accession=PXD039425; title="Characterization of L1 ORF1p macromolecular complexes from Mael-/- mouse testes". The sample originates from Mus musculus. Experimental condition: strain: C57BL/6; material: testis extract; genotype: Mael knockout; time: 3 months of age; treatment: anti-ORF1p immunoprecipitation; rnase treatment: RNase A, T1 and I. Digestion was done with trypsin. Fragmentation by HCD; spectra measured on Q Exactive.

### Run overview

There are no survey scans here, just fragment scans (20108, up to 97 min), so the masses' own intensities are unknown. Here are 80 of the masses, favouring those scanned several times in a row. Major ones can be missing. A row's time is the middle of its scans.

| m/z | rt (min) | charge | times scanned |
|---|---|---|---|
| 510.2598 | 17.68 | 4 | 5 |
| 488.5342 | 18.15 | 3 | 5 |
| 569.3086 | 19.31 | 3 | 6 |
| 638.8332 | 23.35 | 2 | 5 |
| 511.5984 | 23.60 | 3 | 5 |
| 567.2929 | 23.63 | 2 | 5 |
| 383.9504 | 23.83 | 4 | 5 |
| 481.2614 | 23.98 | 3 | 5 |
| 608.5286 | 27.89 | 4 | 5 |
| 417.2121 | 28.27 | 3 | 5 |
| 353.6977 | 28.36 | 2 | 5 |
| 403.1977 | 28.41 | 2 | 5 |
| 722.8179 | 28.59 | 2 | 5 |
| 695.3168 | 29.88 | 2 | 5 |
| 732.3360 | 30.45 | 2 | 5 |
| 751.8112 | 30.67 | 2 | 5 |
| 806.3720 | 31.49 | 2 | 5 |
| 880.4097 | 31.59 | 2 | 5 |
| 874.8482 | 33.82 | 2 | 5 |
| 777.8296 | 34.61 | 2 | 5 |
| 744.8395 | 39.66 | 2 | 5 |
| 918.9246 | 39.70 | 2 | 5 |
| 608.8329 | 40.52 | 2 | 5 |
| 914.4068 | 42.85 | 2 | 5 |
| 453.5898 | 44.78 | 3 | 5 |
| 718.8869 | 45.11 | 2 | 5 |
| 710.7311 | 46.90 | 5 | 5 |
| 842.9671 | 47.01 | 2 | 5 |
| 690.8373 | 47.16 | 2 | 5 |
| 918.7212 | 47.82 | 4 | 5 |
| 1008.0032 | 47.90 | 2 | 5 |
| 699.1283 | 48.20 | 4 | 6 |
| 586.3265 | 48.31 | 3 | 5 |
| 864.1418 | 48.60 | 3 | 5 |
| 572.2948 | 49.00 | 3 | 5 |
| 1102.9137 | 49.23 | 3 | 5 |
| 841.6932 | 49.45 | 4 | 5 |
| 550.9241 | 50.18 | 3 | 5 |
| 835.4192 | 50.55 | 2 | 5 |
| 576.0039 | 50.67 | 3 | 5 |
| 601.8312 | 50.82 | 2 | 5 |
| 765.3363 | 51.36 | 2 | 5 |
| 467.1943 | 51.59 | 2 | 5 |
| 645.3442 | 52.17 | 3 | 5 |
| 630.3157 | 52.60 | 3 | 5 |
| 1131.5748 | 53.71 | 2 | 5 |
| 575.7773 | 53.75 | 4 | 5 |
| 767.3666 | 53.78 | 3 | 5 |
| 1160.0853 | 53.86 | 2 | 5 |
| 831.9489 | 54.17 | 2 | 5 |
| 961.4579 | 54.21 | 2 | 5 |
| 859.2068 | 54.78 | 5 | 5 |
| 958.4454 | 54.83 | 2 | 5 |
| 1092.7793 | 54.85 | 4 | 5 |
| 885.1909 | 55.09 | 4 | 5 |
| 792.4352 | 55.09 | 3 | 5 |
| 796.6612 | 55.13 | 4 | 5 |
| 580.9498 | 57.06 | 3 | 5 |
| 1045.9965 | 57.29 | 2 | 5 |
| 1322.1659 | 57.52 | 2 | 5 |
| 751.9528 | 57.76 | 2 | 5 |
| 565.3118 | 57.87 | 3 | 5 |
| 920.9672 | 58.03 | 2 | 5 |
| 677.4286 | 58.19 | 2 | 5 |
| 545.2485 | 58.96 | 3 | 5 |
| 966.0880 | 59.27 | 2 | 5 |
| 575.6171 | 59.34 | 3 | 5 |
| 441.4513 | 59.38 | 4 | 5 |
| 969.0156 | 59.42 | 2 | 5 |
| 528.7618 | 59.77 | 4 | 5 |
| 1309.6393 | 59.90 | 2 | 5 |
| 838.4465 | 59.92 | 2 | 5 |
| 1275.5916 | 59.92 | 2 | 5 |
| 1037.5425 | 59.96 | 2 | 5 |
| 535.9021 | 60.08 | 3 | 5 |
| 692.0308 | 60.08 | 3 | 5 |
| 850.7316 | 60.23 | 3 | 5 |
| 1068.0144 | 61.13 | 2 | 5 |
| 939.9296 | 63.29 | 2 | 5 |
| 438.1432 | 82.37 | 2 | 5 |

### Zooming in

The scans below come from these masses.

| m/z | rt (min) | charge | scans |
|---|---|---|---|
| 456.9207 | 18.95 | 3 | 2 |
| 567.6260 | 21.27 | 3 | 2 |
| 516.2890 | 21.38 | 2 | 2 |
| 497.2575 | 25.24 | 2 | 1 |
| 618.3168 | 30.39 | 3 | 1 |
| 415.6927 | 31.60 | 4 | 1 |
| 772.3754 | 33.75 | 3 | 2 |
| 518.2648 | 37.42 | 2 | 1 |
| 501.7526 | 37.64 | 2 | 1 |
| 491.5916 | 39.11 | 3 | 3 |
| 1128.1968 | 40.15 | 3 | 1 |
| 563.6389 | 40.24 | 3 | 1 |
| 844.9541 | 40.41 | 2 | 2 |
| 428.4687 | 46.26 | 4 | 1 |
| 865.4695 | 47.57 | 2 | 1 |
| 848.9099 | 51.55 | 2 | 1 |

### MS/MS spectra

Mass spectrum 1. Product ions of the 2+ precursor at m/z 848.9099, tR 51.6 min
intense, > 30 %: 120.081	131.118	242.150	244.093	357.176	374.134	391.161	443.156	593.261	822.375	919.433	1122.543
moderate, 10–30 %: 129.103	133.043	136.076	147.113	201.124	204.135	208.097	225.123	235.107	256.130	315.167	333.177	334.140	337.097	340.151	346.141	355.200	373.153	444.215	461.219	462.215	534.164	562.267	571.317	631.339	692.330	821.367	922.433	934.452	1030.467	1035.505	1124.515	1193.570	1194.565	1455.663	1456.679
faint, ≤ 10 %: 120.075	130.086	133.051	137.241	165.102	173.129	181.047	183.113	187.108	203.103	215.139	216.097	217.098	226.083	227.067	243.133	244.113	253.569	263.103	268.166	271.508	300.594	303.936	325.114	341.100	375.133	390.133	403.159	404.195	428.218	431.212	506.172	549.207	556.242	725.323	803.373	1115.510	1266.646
Labelled peaks: imm. F (120.081), y1-H2O (129.103), y1-NH3 (130.086), y1 (147.113), y2-NH3 (187.108), y2 (204.135), b2-NH3 (225.123), b2 (242.150), y3-H2O (315.167), y3 (333.177), DFA internal (334.140), b3-NH3 (340.151), b3 (357.176), MEE internal (390.133), QDF internal (391.161), STIE internal (431.212), y4-H2O (444.215), y4 (462.215), y5 (593.261), y6 (692.330), y7-H2O (803.373), y7 (821.367), y8 (934.452), y9 (1035.505), y10 (1122.543), y11 (1193.570), y11 isotope (1194.565), y13 (1455.663), y13 isotope (1456.679)
Best hit: LQDFASTIEVMEEGK (confidence 0.99)

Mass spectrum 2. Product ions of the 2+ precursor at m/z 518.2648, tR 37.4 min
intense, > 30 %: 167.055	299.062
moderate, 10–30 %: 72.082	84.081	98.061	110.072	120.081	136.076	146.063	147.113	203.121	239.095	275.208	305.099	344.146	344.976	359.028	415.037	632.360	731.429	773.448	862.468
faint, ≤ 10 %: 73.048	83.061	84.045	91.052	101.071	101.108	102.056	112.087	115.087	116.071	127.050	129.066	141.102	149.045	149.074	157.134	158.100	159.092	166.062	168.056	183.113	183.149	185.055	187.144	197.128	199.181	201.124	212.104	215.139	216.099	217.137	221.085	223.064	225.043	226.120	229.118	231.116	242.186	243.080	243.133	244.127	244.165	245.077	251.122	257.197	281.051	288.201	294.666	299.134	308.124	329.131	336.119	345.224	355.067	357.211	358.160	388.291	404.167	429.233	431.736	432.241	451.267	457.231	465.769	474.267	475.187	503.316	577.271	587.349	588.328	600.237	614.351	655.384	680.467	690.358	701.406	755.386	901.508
Labelled peaks: imm. V (72.082), imm. E-H2O (84.045), imm. K-NH3 (84.081), imm. K (101.108), imm. E (102.056), a1 (146.063), y1 (147.113), y2-H2O (257.197), y2 (275.208), b2 (305.099), VED internal (344.146), y6-H2O++ (357.211), EDI internal (358.160), y3 (388.291), b3 (404.167), y7++ (431.736), VEDI internal (457.231), MVED internal (475.187), y4 (503.316), y5-H2O (614.351), y5 (632.360), y6 (731.429), y7 (862.468)
Best hit: [Acetyl]-MMVEDIKK (confidence 0.99)

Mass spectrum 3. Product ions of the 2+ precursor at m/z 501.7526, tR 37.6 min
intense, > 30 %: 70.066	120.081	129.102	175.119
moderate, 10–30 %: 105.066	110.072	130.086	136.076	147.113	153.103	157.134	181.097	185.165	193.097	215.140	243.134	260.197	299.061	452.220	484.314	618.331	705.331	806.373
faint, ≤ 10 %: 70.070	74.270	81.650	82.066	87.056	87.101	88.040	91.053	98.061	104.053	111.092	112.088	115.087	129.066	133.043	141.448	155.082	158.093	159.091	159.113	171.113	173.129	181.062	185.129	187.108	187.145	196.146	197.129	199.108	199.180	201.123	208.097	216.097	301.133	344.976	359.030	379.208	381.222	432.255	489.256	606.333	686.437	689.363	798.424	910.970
Labelled peaks: nothing assigned
Best hit: no peptide assigned

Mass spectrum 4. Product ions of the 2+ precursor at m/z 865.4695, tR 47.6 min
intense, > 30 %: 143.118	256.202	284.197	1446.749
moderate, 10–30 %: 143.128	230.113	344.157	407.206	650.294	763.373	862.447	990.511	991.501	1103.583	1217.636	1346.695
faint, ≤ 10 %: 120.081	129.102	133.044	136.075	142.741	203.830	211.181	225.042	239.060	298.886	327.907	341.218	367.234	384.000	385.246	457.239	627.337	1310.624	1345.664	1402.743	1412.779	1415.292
Labelled peaks: a1 (143.118), TQ internal (230.113), a2 (256.202), b2 (284.197), IQV internal (341.218), TQN internal (344.157), b3-H2O (367.234), b3 (385.246), y3 (407.206), LTQN internal (457.239), b5 (627.337), y5 (650.294), y6 (763.373), y7 (862.447), y8 (990.511), y9 (1103.583), y10 (1217.636), y11 (1345.664), y12 (1446.749)
Best hit: [Carbamidomethyl]-ILTQNIQVIQDTMR (confidence 0.65) or none of these (confidence 0.35)

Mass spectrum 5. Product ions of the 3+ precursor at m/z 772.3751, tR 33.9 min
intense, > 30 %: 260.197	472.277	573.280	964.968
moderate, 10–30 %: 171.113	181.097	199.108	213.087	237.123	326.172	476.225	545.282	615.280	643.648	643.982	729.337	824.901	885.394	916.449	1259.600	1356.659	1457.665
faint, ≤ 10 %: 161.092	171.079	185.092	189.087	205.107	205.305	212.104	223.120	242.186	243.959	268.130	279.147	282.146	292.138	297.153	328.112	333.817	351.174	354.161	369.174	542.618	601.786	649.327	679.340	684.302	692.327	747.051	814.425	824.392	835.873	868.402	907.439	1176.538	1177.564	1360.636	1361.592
Labelled peaks: a2 (161.092), b2-H2O (171.079), TP-CO internal (171.113), TP-H2O internal (181.097), PS internal (185.092), b2 (189.087), TP internal (199.108), PN internal (212.104), DP internal (213.087), y2-H2O (242.186), y2 (260.197), b3-H2O (268.130), PPS internal (282.146), PGH internal (292.138), LDP internal (326.172), DPD internal (328.112), b4-H2O (369.174), y4 (472.277), PSPGH internal (476.225), y10++ (573.280), y7 (814.425), y15++ (824.392), y15++ isotope (824.901), y17-H2O++ (907.439), y17++ (916.449), y18++ (964.968), y11 (1259.600), y12 (1356.659)
Best hit: STPTPPSPGHPNTTENLDPDLK (confidence 0.90)

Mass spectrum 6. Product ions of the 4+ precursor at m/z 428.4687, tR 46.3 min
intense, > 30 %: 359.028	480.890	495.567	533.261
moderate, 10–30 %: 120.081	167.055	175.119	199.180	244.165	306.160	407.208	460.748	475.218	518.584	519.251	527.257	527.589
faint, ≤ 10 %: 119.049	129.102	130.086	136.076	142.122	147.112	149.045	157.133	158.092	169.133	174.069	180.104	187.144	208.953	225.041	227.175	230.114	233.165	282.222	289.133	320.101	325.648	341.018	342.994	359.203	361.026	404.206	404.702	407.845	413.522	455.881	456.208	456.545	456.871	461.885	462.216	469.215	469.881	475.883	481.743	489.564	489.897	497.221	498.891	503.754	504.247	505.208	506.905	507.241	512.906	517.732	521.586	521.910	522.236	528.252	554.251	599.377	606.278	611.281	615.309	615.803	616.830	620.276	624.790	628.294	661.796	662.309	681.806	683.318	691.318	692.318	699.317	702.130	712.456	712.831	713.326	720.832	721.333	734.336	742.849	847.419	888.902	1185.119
Labelled peaks: nothing assigned
Best hit: unassigned

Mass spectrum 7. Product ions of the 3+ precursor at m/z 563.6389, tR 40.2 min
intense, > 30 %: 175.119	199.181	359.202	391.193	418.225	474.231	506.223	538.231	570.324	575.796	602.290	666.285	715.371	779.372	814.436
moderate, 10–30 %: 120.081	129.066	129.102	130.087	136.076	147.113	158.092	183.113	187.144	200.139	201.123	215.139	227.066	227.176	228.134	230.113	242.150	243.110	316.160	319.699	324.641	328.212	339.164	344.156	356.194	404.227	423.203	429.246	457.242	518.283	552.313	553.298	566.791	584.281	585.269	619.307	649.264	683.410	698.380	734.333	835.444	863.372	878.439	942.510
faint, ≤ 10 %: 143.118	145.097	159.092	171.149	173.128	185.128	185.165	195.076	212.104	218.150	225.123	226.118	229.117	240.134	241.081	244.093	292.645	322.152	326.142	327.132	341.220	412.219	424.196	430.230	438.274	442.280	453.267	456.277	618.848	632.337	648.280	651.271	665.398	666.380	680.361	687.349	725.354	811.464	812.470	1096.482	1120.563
Labelled peaks: y1-NH3 (158.092), y1 (175.119), a2 (199.181), y3++ (212.104), b2 (227.176), y2 (322.152), y5-H2O++ (324.641), IQV internal (341.220), TQN internal (344.156), QNI internal (356.194), y3-CH4SO (359.202), y3 (423.203), b4-H2O (438.274), b4 (456.277), LTQN internal (457.242), y4-CH4SO (474.231), y4 (538.231), b5-H2O (552.313), b5-NH3 (553.298), b5 (570.324), y5-CH4SO (602.290), y5-H2O (648.280), y5-NH3 (649.264), b6-H2O (665.398), y5 (666.285), b6-NH3 (666.380), b6 (683.410), y6-CH4SO (715.371), y6 (779.372), b7 (811.464), y7-CH4SO (814.436), y7 (878.439)
Best hit: ILTQNIQVIQDTM[Oxidation]R (confidence 0.99)
Probably co-isolated: IRELEGHISDLQEDLDSER, 4+, precursor 564.28. Ions: y3 (391.193), y4 (506.223), y5 (619.307), b6 (698.380), y6 (734.333), b7 (835.444), y7 (863.372)

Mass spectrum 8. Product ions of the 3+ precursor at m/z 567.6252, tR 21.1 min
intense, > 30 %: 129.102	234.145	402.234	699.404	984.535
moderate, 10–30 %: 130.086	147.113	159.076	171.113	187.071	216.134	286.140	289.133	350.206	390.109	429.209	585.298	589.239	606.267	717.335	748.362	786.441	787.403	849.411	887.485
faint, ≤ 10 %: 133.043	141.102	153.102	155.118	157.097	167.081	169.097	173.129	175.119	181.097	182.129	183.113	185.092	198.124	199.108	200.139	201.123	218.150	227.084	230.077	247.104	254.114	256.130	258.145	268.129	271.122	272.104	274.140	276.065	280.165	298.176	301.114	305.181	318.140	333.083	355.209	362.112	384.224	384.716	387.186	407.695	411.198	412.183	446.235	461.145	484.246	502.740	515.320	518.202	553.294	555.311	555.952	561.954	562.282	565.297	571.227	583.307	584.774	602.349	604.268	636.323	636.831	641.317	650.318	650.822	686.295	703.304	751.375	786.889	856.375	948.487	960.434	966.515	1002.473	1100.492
Labelled peaks: y1-H2O (129.102), y1-NH3 (130.086), imm. C(cam) (133.043), PA-CO internal (141.102), y1 (147.113), SP-CO internal (157.097), AS internal (159.076), SP-H2O internal (167.081), PA internal (169.097), PT-CO internal (171.113), SL-CO internal (173.129), PT-H2O internal (181.097), b2-H2O (182.129), b2-NH3 (183.113), SP internal (185.092), PT internal (199.108), b2 (200.139), SL internal (201.123), y2-H2O (216.134), GGD internal (230.077), y2 (234.145), PAS internal (256.130), PTS-H2O internal (268.129), DC[Carbamidomethyl] internal (276.065), PSL-H2O internal (280.165), PTS internal (286.140), C[Carbamidomethyl]K internal (289.133), PSL internal (298.176), AGGD internal (301.114), y3 (305.181), y7++ (350.206), y4-H2O (384.224), y8-H2O++ (384.716), GGDC[Carbamidomethyl] internal (390.109), y4 (402.234), b8++ (407.695), b5-H2O (411.198), b5-NH3 (412.183), b5 (429.209), y5 (515.320), PSLPAS internal (553.294), prec-NH3+++ (561.954), b6-H2O (571.227), PTSPSL internal (583.307), b12-H2O++ (584.774), b6 (589.239), y6 (602.349), y12++ (636.831), b13-H2O++ (641.317), b13++ (650.318), b13++ isotope (650.822), y7 (699.404), b7 (717.335), y15++ (751.375), y8 (786.441), y16++ (786.889), y9 (887.485), y10 (984.535), b10 (1002.473)
Best hit: KAGGDC[Carbamidomethyl]KPTSPSLPASK (confidence 0.99)

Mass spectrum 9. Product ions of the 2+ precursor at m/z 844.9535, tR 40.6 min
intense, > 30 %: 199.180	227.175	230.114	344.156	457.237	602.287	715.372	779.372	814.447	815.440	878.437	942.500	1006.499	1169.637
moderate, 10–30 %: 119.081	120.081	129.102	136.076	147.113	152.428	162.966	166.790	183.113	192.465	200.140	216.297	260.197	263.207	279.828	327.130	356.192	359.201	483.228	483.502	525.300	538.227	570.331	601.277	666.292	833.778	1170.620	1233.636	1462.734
Same neutral mass as scan 7, in a different charge state and at about the same time. Shared peaks include that scan's b2, b5, y4, y5, y6 and y7.
Labelled peaks: a2 (199.180), b2 (227.175), TQN internal (344.156), QNI internal (356.192), y3-CH4SO (359.201), LTQN internal (457.237), y4 (538.227), b5 (570.331), y5-CH4SO (602.287), y5 (666.292), y6-CH4SO (715.372), y6 (779.372), y7-CH4SO (814.447), y7 (878.437), y8-CH4SO (942.500), y8 (1006.499), y10 (1233.636), y12 (1462.734)
Best hit: ILTQNIQVIQDTM[Oxidation]R (confidence 0.99)

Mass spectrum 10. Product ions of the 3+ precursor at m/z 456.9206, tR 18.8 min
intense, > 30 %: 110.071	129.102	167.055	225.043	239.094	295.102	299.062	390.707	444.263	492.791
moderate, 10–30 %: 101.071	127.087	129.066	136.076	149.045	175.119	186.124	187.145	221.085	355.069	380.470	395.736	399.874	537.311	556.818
Labelled peaks: a1 (101.071), y1 (175.119), y7++ (395.736), y8++ (444.263), y9++ (492.791), y5 (537.311), y10++ (556.818)
Best hit: QQQPPPRPPPAR (confidence 0.99)

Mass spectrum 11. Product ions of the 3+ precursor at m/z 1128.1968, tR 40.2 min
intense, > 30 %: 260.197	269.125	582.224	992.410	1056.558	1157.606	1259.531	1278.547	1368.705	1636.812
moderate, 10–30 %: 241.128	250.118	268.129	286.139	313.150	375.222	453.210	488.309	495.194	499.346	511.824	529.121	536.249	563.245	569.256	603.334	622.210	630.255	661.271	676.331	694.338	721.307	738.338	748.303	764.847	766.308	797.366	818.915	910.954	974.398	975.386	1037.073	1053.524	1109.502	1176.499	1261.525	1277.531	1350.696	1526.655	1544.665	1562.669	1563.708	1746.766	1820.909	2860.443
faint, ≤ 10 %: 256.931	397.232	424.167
Labelled peaks: y2 (260.197), PST-H2O internal (268.129), PGN internal (269.125), PST internal (286.139), PNT internal (313.150), y3 (375.222), PSPGN internal (453.210), y4 (488.309), b4 (495.194), PENLD internal (569.256), b5 (582.224), y5 (603.334), b6-H2O (661.271), y12-NH3++ (676.331), b7-H2O (748.303), b7 (766.308), y15++ (818.915), y17++ (910.954), b9-H2O (974.398), b9-NH3 (975.386), b9 (992.410), y20++ (1053.524), y9 (1056.558), y10 (1157.606), b11 (1176.499), b12-H2O (1259.531), b12 (1277.531), y12-H2O (1350.696), y12 (1368.705), b15-H2O (1544.665), b15 (1562.669), y15 (1636.812), b17 (1746.766), y17 (1820.909)
Best hit: NQDHSPSPEPSTPTSPSPGNPNTPENLDLDLK (confidence 0.99)

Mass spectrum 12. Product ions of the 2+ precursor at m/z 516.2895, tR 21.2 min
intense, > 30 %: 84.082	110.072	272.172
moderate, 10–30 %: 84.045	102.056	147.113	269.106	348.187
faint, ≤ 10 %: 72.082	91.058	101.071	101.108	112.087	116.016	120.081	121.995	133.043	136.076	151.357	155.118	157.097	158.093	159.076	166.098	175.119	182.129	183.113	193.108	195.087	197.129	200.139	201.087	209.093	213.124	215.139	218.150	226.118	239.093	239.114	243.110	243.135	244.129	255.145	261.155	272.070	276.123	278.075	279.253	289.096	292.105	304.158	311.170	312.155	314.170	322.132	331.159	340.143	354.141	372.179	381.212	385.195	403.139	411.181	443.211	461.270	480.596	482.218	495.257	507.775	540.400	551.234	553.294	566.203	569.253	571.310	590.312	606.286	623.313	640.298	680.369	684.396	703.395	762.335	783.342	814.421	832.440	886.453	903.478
Labelled peaks: imm. E-H2O (84.045), imm. K-NH3 (84.082), a1 (101.108), imm. E (102.056), y1 (147.113), b2-H2O (182.129), b2-NH3 (183.113), b2 (200.139), b4-NH3++ (213.124), y2-NH3 (244.129), y2 (261.155), b3-H2O (311.170), b3-NH3 (312.155), AEL internal (314.170), y3-NH3 (331.159), y3 (348.187), ELE internal (372.179), AELE internal (443.211), y4 (461.270), prec-NH3++ (507.775), b5-H2O (553.294), b5 (571.310), y5 (590.312), b6 (684.396), y6 (703.395), y7-H2O (814.421), y7 (832.440), y8-NH3 (886.453), y8 (903.478)
Best hit: KAELEISNK (confidence 0.99)

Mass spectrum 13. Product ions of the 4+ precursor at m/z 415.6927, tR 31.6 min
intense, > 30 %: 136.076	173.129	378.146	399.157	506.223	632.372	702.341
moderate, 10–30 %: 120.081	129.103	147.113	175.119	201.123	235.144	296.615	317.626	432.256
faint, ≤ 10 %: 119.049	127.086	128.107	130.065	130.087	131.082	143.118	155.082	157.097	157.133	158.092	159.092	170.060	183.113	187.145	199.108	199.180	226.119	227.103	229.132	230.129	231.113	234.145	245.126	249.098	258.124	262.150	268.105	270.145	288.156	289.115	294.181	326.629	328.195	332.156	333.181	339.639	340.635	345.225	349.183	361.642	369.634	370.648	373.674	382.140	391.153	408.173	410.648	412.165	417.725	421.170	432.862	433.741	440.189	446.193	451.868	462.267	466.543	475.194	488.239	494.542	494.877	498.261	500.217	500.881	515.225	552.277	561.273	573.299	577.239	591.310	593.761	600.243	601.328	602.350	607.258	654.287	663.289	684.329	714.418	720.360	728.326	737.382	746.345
Labelled peaks: imm. Y (136.076), y1-NH3 (158.092), y1 (175.119), a2 (235.144), b2-H2O (245.126), y2 (262.150), LSS-H2O internal (270.145), LSS internal (288.156), y3-NH3 (332.156), y3 (349.183), y6-H2O++ (370.648), y11+++ (432.862), y4 (462.267), y12+++ (466.543), y5-H2O (573.299), y5 (591.310)
Best hit: VYTMGPPREELSSR, carrying a calcium ion in place of two protons (+37.947 Da) at an undetermined site (confidence 0.75) or none of these (confidence 0.25)

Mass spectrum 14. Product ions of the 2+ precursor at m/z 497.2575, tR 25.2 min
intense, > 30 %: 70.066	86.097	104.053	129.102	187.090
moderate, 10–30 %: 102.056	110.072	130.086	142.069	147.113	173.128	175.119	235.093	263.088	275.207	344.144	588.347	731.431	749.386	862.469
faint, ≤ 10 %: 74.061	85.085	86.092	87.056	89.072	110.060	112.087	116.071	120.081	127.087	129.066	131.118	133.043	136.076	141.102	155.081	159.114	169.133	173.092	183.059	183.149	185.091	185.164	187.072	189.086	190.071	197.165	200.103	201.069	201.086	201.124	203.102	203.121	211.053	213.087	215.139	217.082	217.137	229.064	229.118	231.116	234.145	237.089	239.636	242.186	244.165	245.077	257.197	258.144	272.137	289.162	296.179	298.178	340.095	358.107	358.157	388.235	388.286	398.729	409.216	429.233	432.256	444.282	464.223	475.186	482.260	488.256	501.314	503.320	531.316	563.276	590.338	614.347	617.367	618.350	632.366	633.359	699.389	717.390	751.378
Against scan 2, the neutral mass is about 42.01 Da lighter. Recurring here: scan 2's y1, y2, y4, y5, y6 and y7. Shifted by that mass: that scan's b2 to 263.088.
Labelled peaks: imm. L/I (86.097), imm. E (102.056), imm. M (104.053), y1-H2O (129.102), y1-NH3 (130.086), y1 (147.113), a2 (235.093), b2-H2O (245.077), y2-H2O (257.197), b2 (263.088), y2 (275.207), b3-H2O (344.144), MVED internal (475.186), prec-H2O++ (488.256), y4 (503.320), y5-H2O (614.347), y5 (632.366), y6 (731.431), y7 (862.469)
Best hit: MMVEDIKK (confidence 0.99)

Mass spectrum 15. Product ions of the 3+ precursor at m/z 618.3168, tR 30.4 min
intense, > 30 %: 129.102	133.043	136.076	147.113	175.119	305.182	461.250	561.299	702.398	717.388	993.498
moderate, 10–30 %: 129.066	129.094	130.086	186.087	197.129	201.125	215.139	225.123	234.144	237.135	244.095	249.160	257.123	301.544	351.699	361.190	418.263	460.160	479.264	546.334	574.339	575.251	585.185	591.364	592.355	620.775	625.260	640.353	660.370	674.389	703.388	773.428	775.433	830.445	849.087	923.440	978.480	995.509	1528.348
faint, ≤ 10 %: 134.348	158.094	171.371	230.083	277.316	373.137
Labelled peaks: y1-H2O (129.102), y1-NH3 (130.086), imm. C(cam) (133.043), y1 (147.113), y4-NH3++ (201.125), a2 (215.139), b2-H2O (225.123), QAG internal (257.123), y3 (305.182), b6-H2O++ (351.699), y4 (418.263), QC[Carbamidomethyl]GN internal (460.160), b4-H2O (461.250), b4 (479.264), y5 (546.334), b5-H2O (574.339), b5 (592.355), y6 (660.370), b6-H2O (702.398), b6-NH3 (703.388), y7 (717.388), b7-H2O (773.428), b8-H2O (830.445)
Best hit: EIVHIQAGQC[Carbamidomethyl]GNQIGTK (confidence 0.99)

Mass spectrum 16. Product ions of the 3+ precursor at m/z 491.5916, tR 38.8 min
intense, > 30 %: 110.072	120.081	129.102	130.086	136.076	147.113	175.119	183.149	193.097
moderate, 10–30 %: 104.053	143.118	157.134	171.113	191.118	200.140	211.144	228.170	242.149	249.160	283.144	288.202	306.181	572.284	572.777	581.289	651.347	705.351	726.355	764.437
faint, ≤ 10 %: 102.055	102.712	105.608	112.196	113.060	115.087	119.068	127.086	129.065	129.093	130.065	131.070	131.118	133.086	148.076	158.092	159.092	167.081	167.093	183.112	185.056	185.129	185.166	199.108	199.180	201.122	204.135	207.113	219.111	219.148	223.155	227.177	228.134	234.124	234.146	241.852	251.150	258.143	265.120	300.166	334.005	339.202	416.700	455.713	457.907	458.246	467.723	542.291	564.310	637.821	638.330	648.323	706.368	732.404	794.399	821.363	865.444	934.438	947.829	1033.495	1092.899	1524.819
Labelled peaks: imm. E (102.055), imm. M (104.053), imm. H (110.072), y1-H2O (129.102), y1-NH3 (130.086), imm. Y (136.076), y1 (147.113), a2 (171.113), b2 (199.108), PIQ internal (339.202), y11+++ (457.907), y11+++ isotope (458.246), y7++ (467.723), y9-H2O++ (572.284), y9-NH3++ (572.777), y9++ (581.289), y10++ (637.821), y6 (821.363), y7 (934.438), y8 (1033.495)
Best hit: TPIQVLH[Carbamidomethyl]EYGMK (confidence 0.45) or TPIQVLHE[Carbamidomethyl]YGMK (confidence 0.15) or TPIQVLHEYGM[Carbamidomethyl]K (confidence 0.15) or none of these (confidence 0.25)

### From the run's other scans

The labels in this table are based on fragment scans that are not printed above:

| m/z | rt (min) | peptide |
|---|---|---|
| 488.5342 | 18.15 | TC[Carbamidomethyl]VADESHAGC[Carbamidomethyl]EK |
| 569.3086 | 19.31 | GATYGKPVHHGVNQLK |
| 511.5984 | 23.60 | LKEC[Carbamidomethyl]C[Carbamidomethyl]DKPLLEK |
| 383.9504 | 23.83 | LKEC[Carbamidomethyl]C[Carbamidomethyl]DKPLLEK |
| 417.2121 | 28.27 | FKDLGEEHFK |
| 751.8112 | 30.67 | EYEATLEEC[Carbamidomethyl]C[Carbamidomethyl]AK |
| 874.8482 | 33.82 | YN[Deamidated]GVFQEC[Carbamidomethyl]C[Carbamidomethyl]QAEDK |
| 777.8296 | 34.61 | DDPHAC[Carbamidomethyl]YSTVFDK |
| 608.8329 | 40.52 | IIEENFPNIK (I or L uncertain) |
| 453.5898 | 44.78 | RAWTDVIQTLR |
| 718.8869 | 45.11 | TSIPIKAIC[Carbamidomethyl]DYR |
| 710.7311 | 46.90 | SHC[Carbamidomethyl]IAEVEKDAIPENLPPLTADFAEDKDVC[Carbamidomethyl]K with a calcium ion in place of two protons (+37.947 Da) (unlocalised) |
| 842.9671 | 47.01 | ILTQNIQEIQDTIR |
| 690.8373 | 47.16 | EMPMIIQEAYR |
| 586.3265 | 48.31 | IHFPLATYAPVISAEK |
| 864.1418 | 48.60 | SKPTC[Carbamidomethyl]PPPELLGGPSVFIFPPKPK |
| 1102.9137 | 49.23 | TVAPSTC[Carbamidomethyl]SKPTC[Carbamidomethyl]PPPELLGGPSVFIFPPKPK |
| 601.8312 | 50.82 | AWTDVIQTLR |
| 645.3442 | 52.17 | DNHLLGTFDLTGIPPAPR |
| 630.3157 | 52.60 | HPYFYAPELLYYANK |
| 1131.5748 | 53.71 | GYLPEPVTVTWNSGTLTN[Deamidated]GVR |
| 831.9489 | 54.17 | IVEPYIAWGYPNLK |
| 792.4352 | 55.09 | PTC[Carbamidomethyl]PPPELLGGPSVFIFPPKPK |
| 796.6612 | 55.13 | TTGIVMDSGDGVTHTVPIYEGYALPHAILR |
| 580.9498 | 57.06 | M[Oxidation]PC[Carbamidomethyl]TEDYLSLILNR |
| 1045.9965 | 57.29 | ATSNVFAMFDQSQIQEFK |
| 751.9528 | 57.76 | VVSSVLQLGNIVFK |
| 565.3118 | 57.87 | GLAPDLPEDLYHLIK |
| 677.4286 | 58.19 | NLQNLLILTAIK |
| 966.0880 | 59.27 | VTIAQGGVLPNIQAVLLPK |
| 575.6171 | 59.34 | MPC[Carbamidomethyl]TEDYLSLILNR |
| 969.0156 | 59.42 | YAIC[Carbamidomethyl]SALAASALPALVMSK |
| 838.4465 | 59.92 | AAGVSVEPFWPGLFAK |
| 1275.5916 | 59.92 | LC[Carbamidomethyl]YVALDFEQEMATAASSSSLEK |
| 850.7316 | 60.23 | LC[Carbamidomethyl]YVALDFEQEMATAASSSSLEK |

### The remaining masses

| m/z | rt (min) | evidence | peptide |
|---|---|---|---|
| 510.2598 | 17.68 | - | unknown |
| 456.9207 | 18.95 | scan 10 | QQQPPPRPPPAR |
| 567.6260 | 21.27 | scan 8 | KAGGDC[Carbamidomethyl]KPTSPSLPASK |
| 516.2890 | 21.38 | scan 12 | KAELEISNK |
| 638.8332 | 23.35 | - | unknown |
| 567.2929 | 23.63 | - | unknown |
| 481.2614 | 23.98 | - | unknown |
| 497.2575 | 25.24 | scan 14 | MMVEDIKK |
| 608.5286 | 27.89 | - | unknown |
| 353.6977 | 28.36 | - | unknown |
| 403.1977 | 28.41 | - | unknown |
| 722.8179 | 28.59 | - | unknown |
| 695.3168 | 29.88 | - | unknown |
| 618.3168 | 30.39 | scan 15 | EIVHIQAGQC[Carbamidomethyl]GNQIGTK |
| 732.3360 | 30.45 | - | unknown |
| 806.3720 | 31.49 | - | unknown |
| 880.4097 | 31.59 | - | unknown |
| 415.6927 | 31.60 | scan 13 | VYTMGPPREELSSR with a calcium ion in place of two protons (+37.947 Da) (unlocalised) (uncertain) |
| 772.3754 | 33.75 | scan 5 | STPTPPSPGHPNTTENLDPDLK |
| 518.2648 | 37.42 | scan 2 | [Acetyl]-MMVEDIKK |
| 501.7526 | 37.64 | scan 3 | unknown |
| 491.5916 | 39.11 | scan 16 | TPIQVLH[Carbamidomethyl]EYGMK (only a guess) |
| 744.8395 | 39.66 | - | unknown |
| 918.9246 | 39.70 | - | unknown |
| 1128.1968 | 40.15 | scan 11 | NQDHSPSPEPSTPTSPSPGNPNTPENLDLDLK |
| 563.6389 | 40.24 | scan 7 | ILTQNIQVIQDTM[Oxidation]R |
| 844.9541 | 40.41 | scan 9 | ILTQNIQVIQDTM[Oxidation]R |
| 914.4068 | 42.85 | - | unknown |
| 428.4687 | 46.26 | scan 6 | unknown |
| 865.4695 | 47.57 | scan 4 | [Carbamidomethyl]-ILTQNIQVIQDTMR (uncertain) |
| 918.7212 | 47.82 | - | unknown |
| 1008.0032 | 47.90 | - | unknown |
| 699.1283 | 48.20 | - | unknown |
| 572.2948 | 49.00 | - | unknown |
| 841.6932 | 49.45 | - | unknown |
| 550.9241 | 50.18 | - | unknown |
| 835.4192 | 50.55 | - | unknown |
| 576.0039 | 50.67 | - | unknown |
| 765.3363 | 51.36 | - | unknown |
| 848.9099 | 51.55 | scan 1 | LQDFASTIEVMEEGK |
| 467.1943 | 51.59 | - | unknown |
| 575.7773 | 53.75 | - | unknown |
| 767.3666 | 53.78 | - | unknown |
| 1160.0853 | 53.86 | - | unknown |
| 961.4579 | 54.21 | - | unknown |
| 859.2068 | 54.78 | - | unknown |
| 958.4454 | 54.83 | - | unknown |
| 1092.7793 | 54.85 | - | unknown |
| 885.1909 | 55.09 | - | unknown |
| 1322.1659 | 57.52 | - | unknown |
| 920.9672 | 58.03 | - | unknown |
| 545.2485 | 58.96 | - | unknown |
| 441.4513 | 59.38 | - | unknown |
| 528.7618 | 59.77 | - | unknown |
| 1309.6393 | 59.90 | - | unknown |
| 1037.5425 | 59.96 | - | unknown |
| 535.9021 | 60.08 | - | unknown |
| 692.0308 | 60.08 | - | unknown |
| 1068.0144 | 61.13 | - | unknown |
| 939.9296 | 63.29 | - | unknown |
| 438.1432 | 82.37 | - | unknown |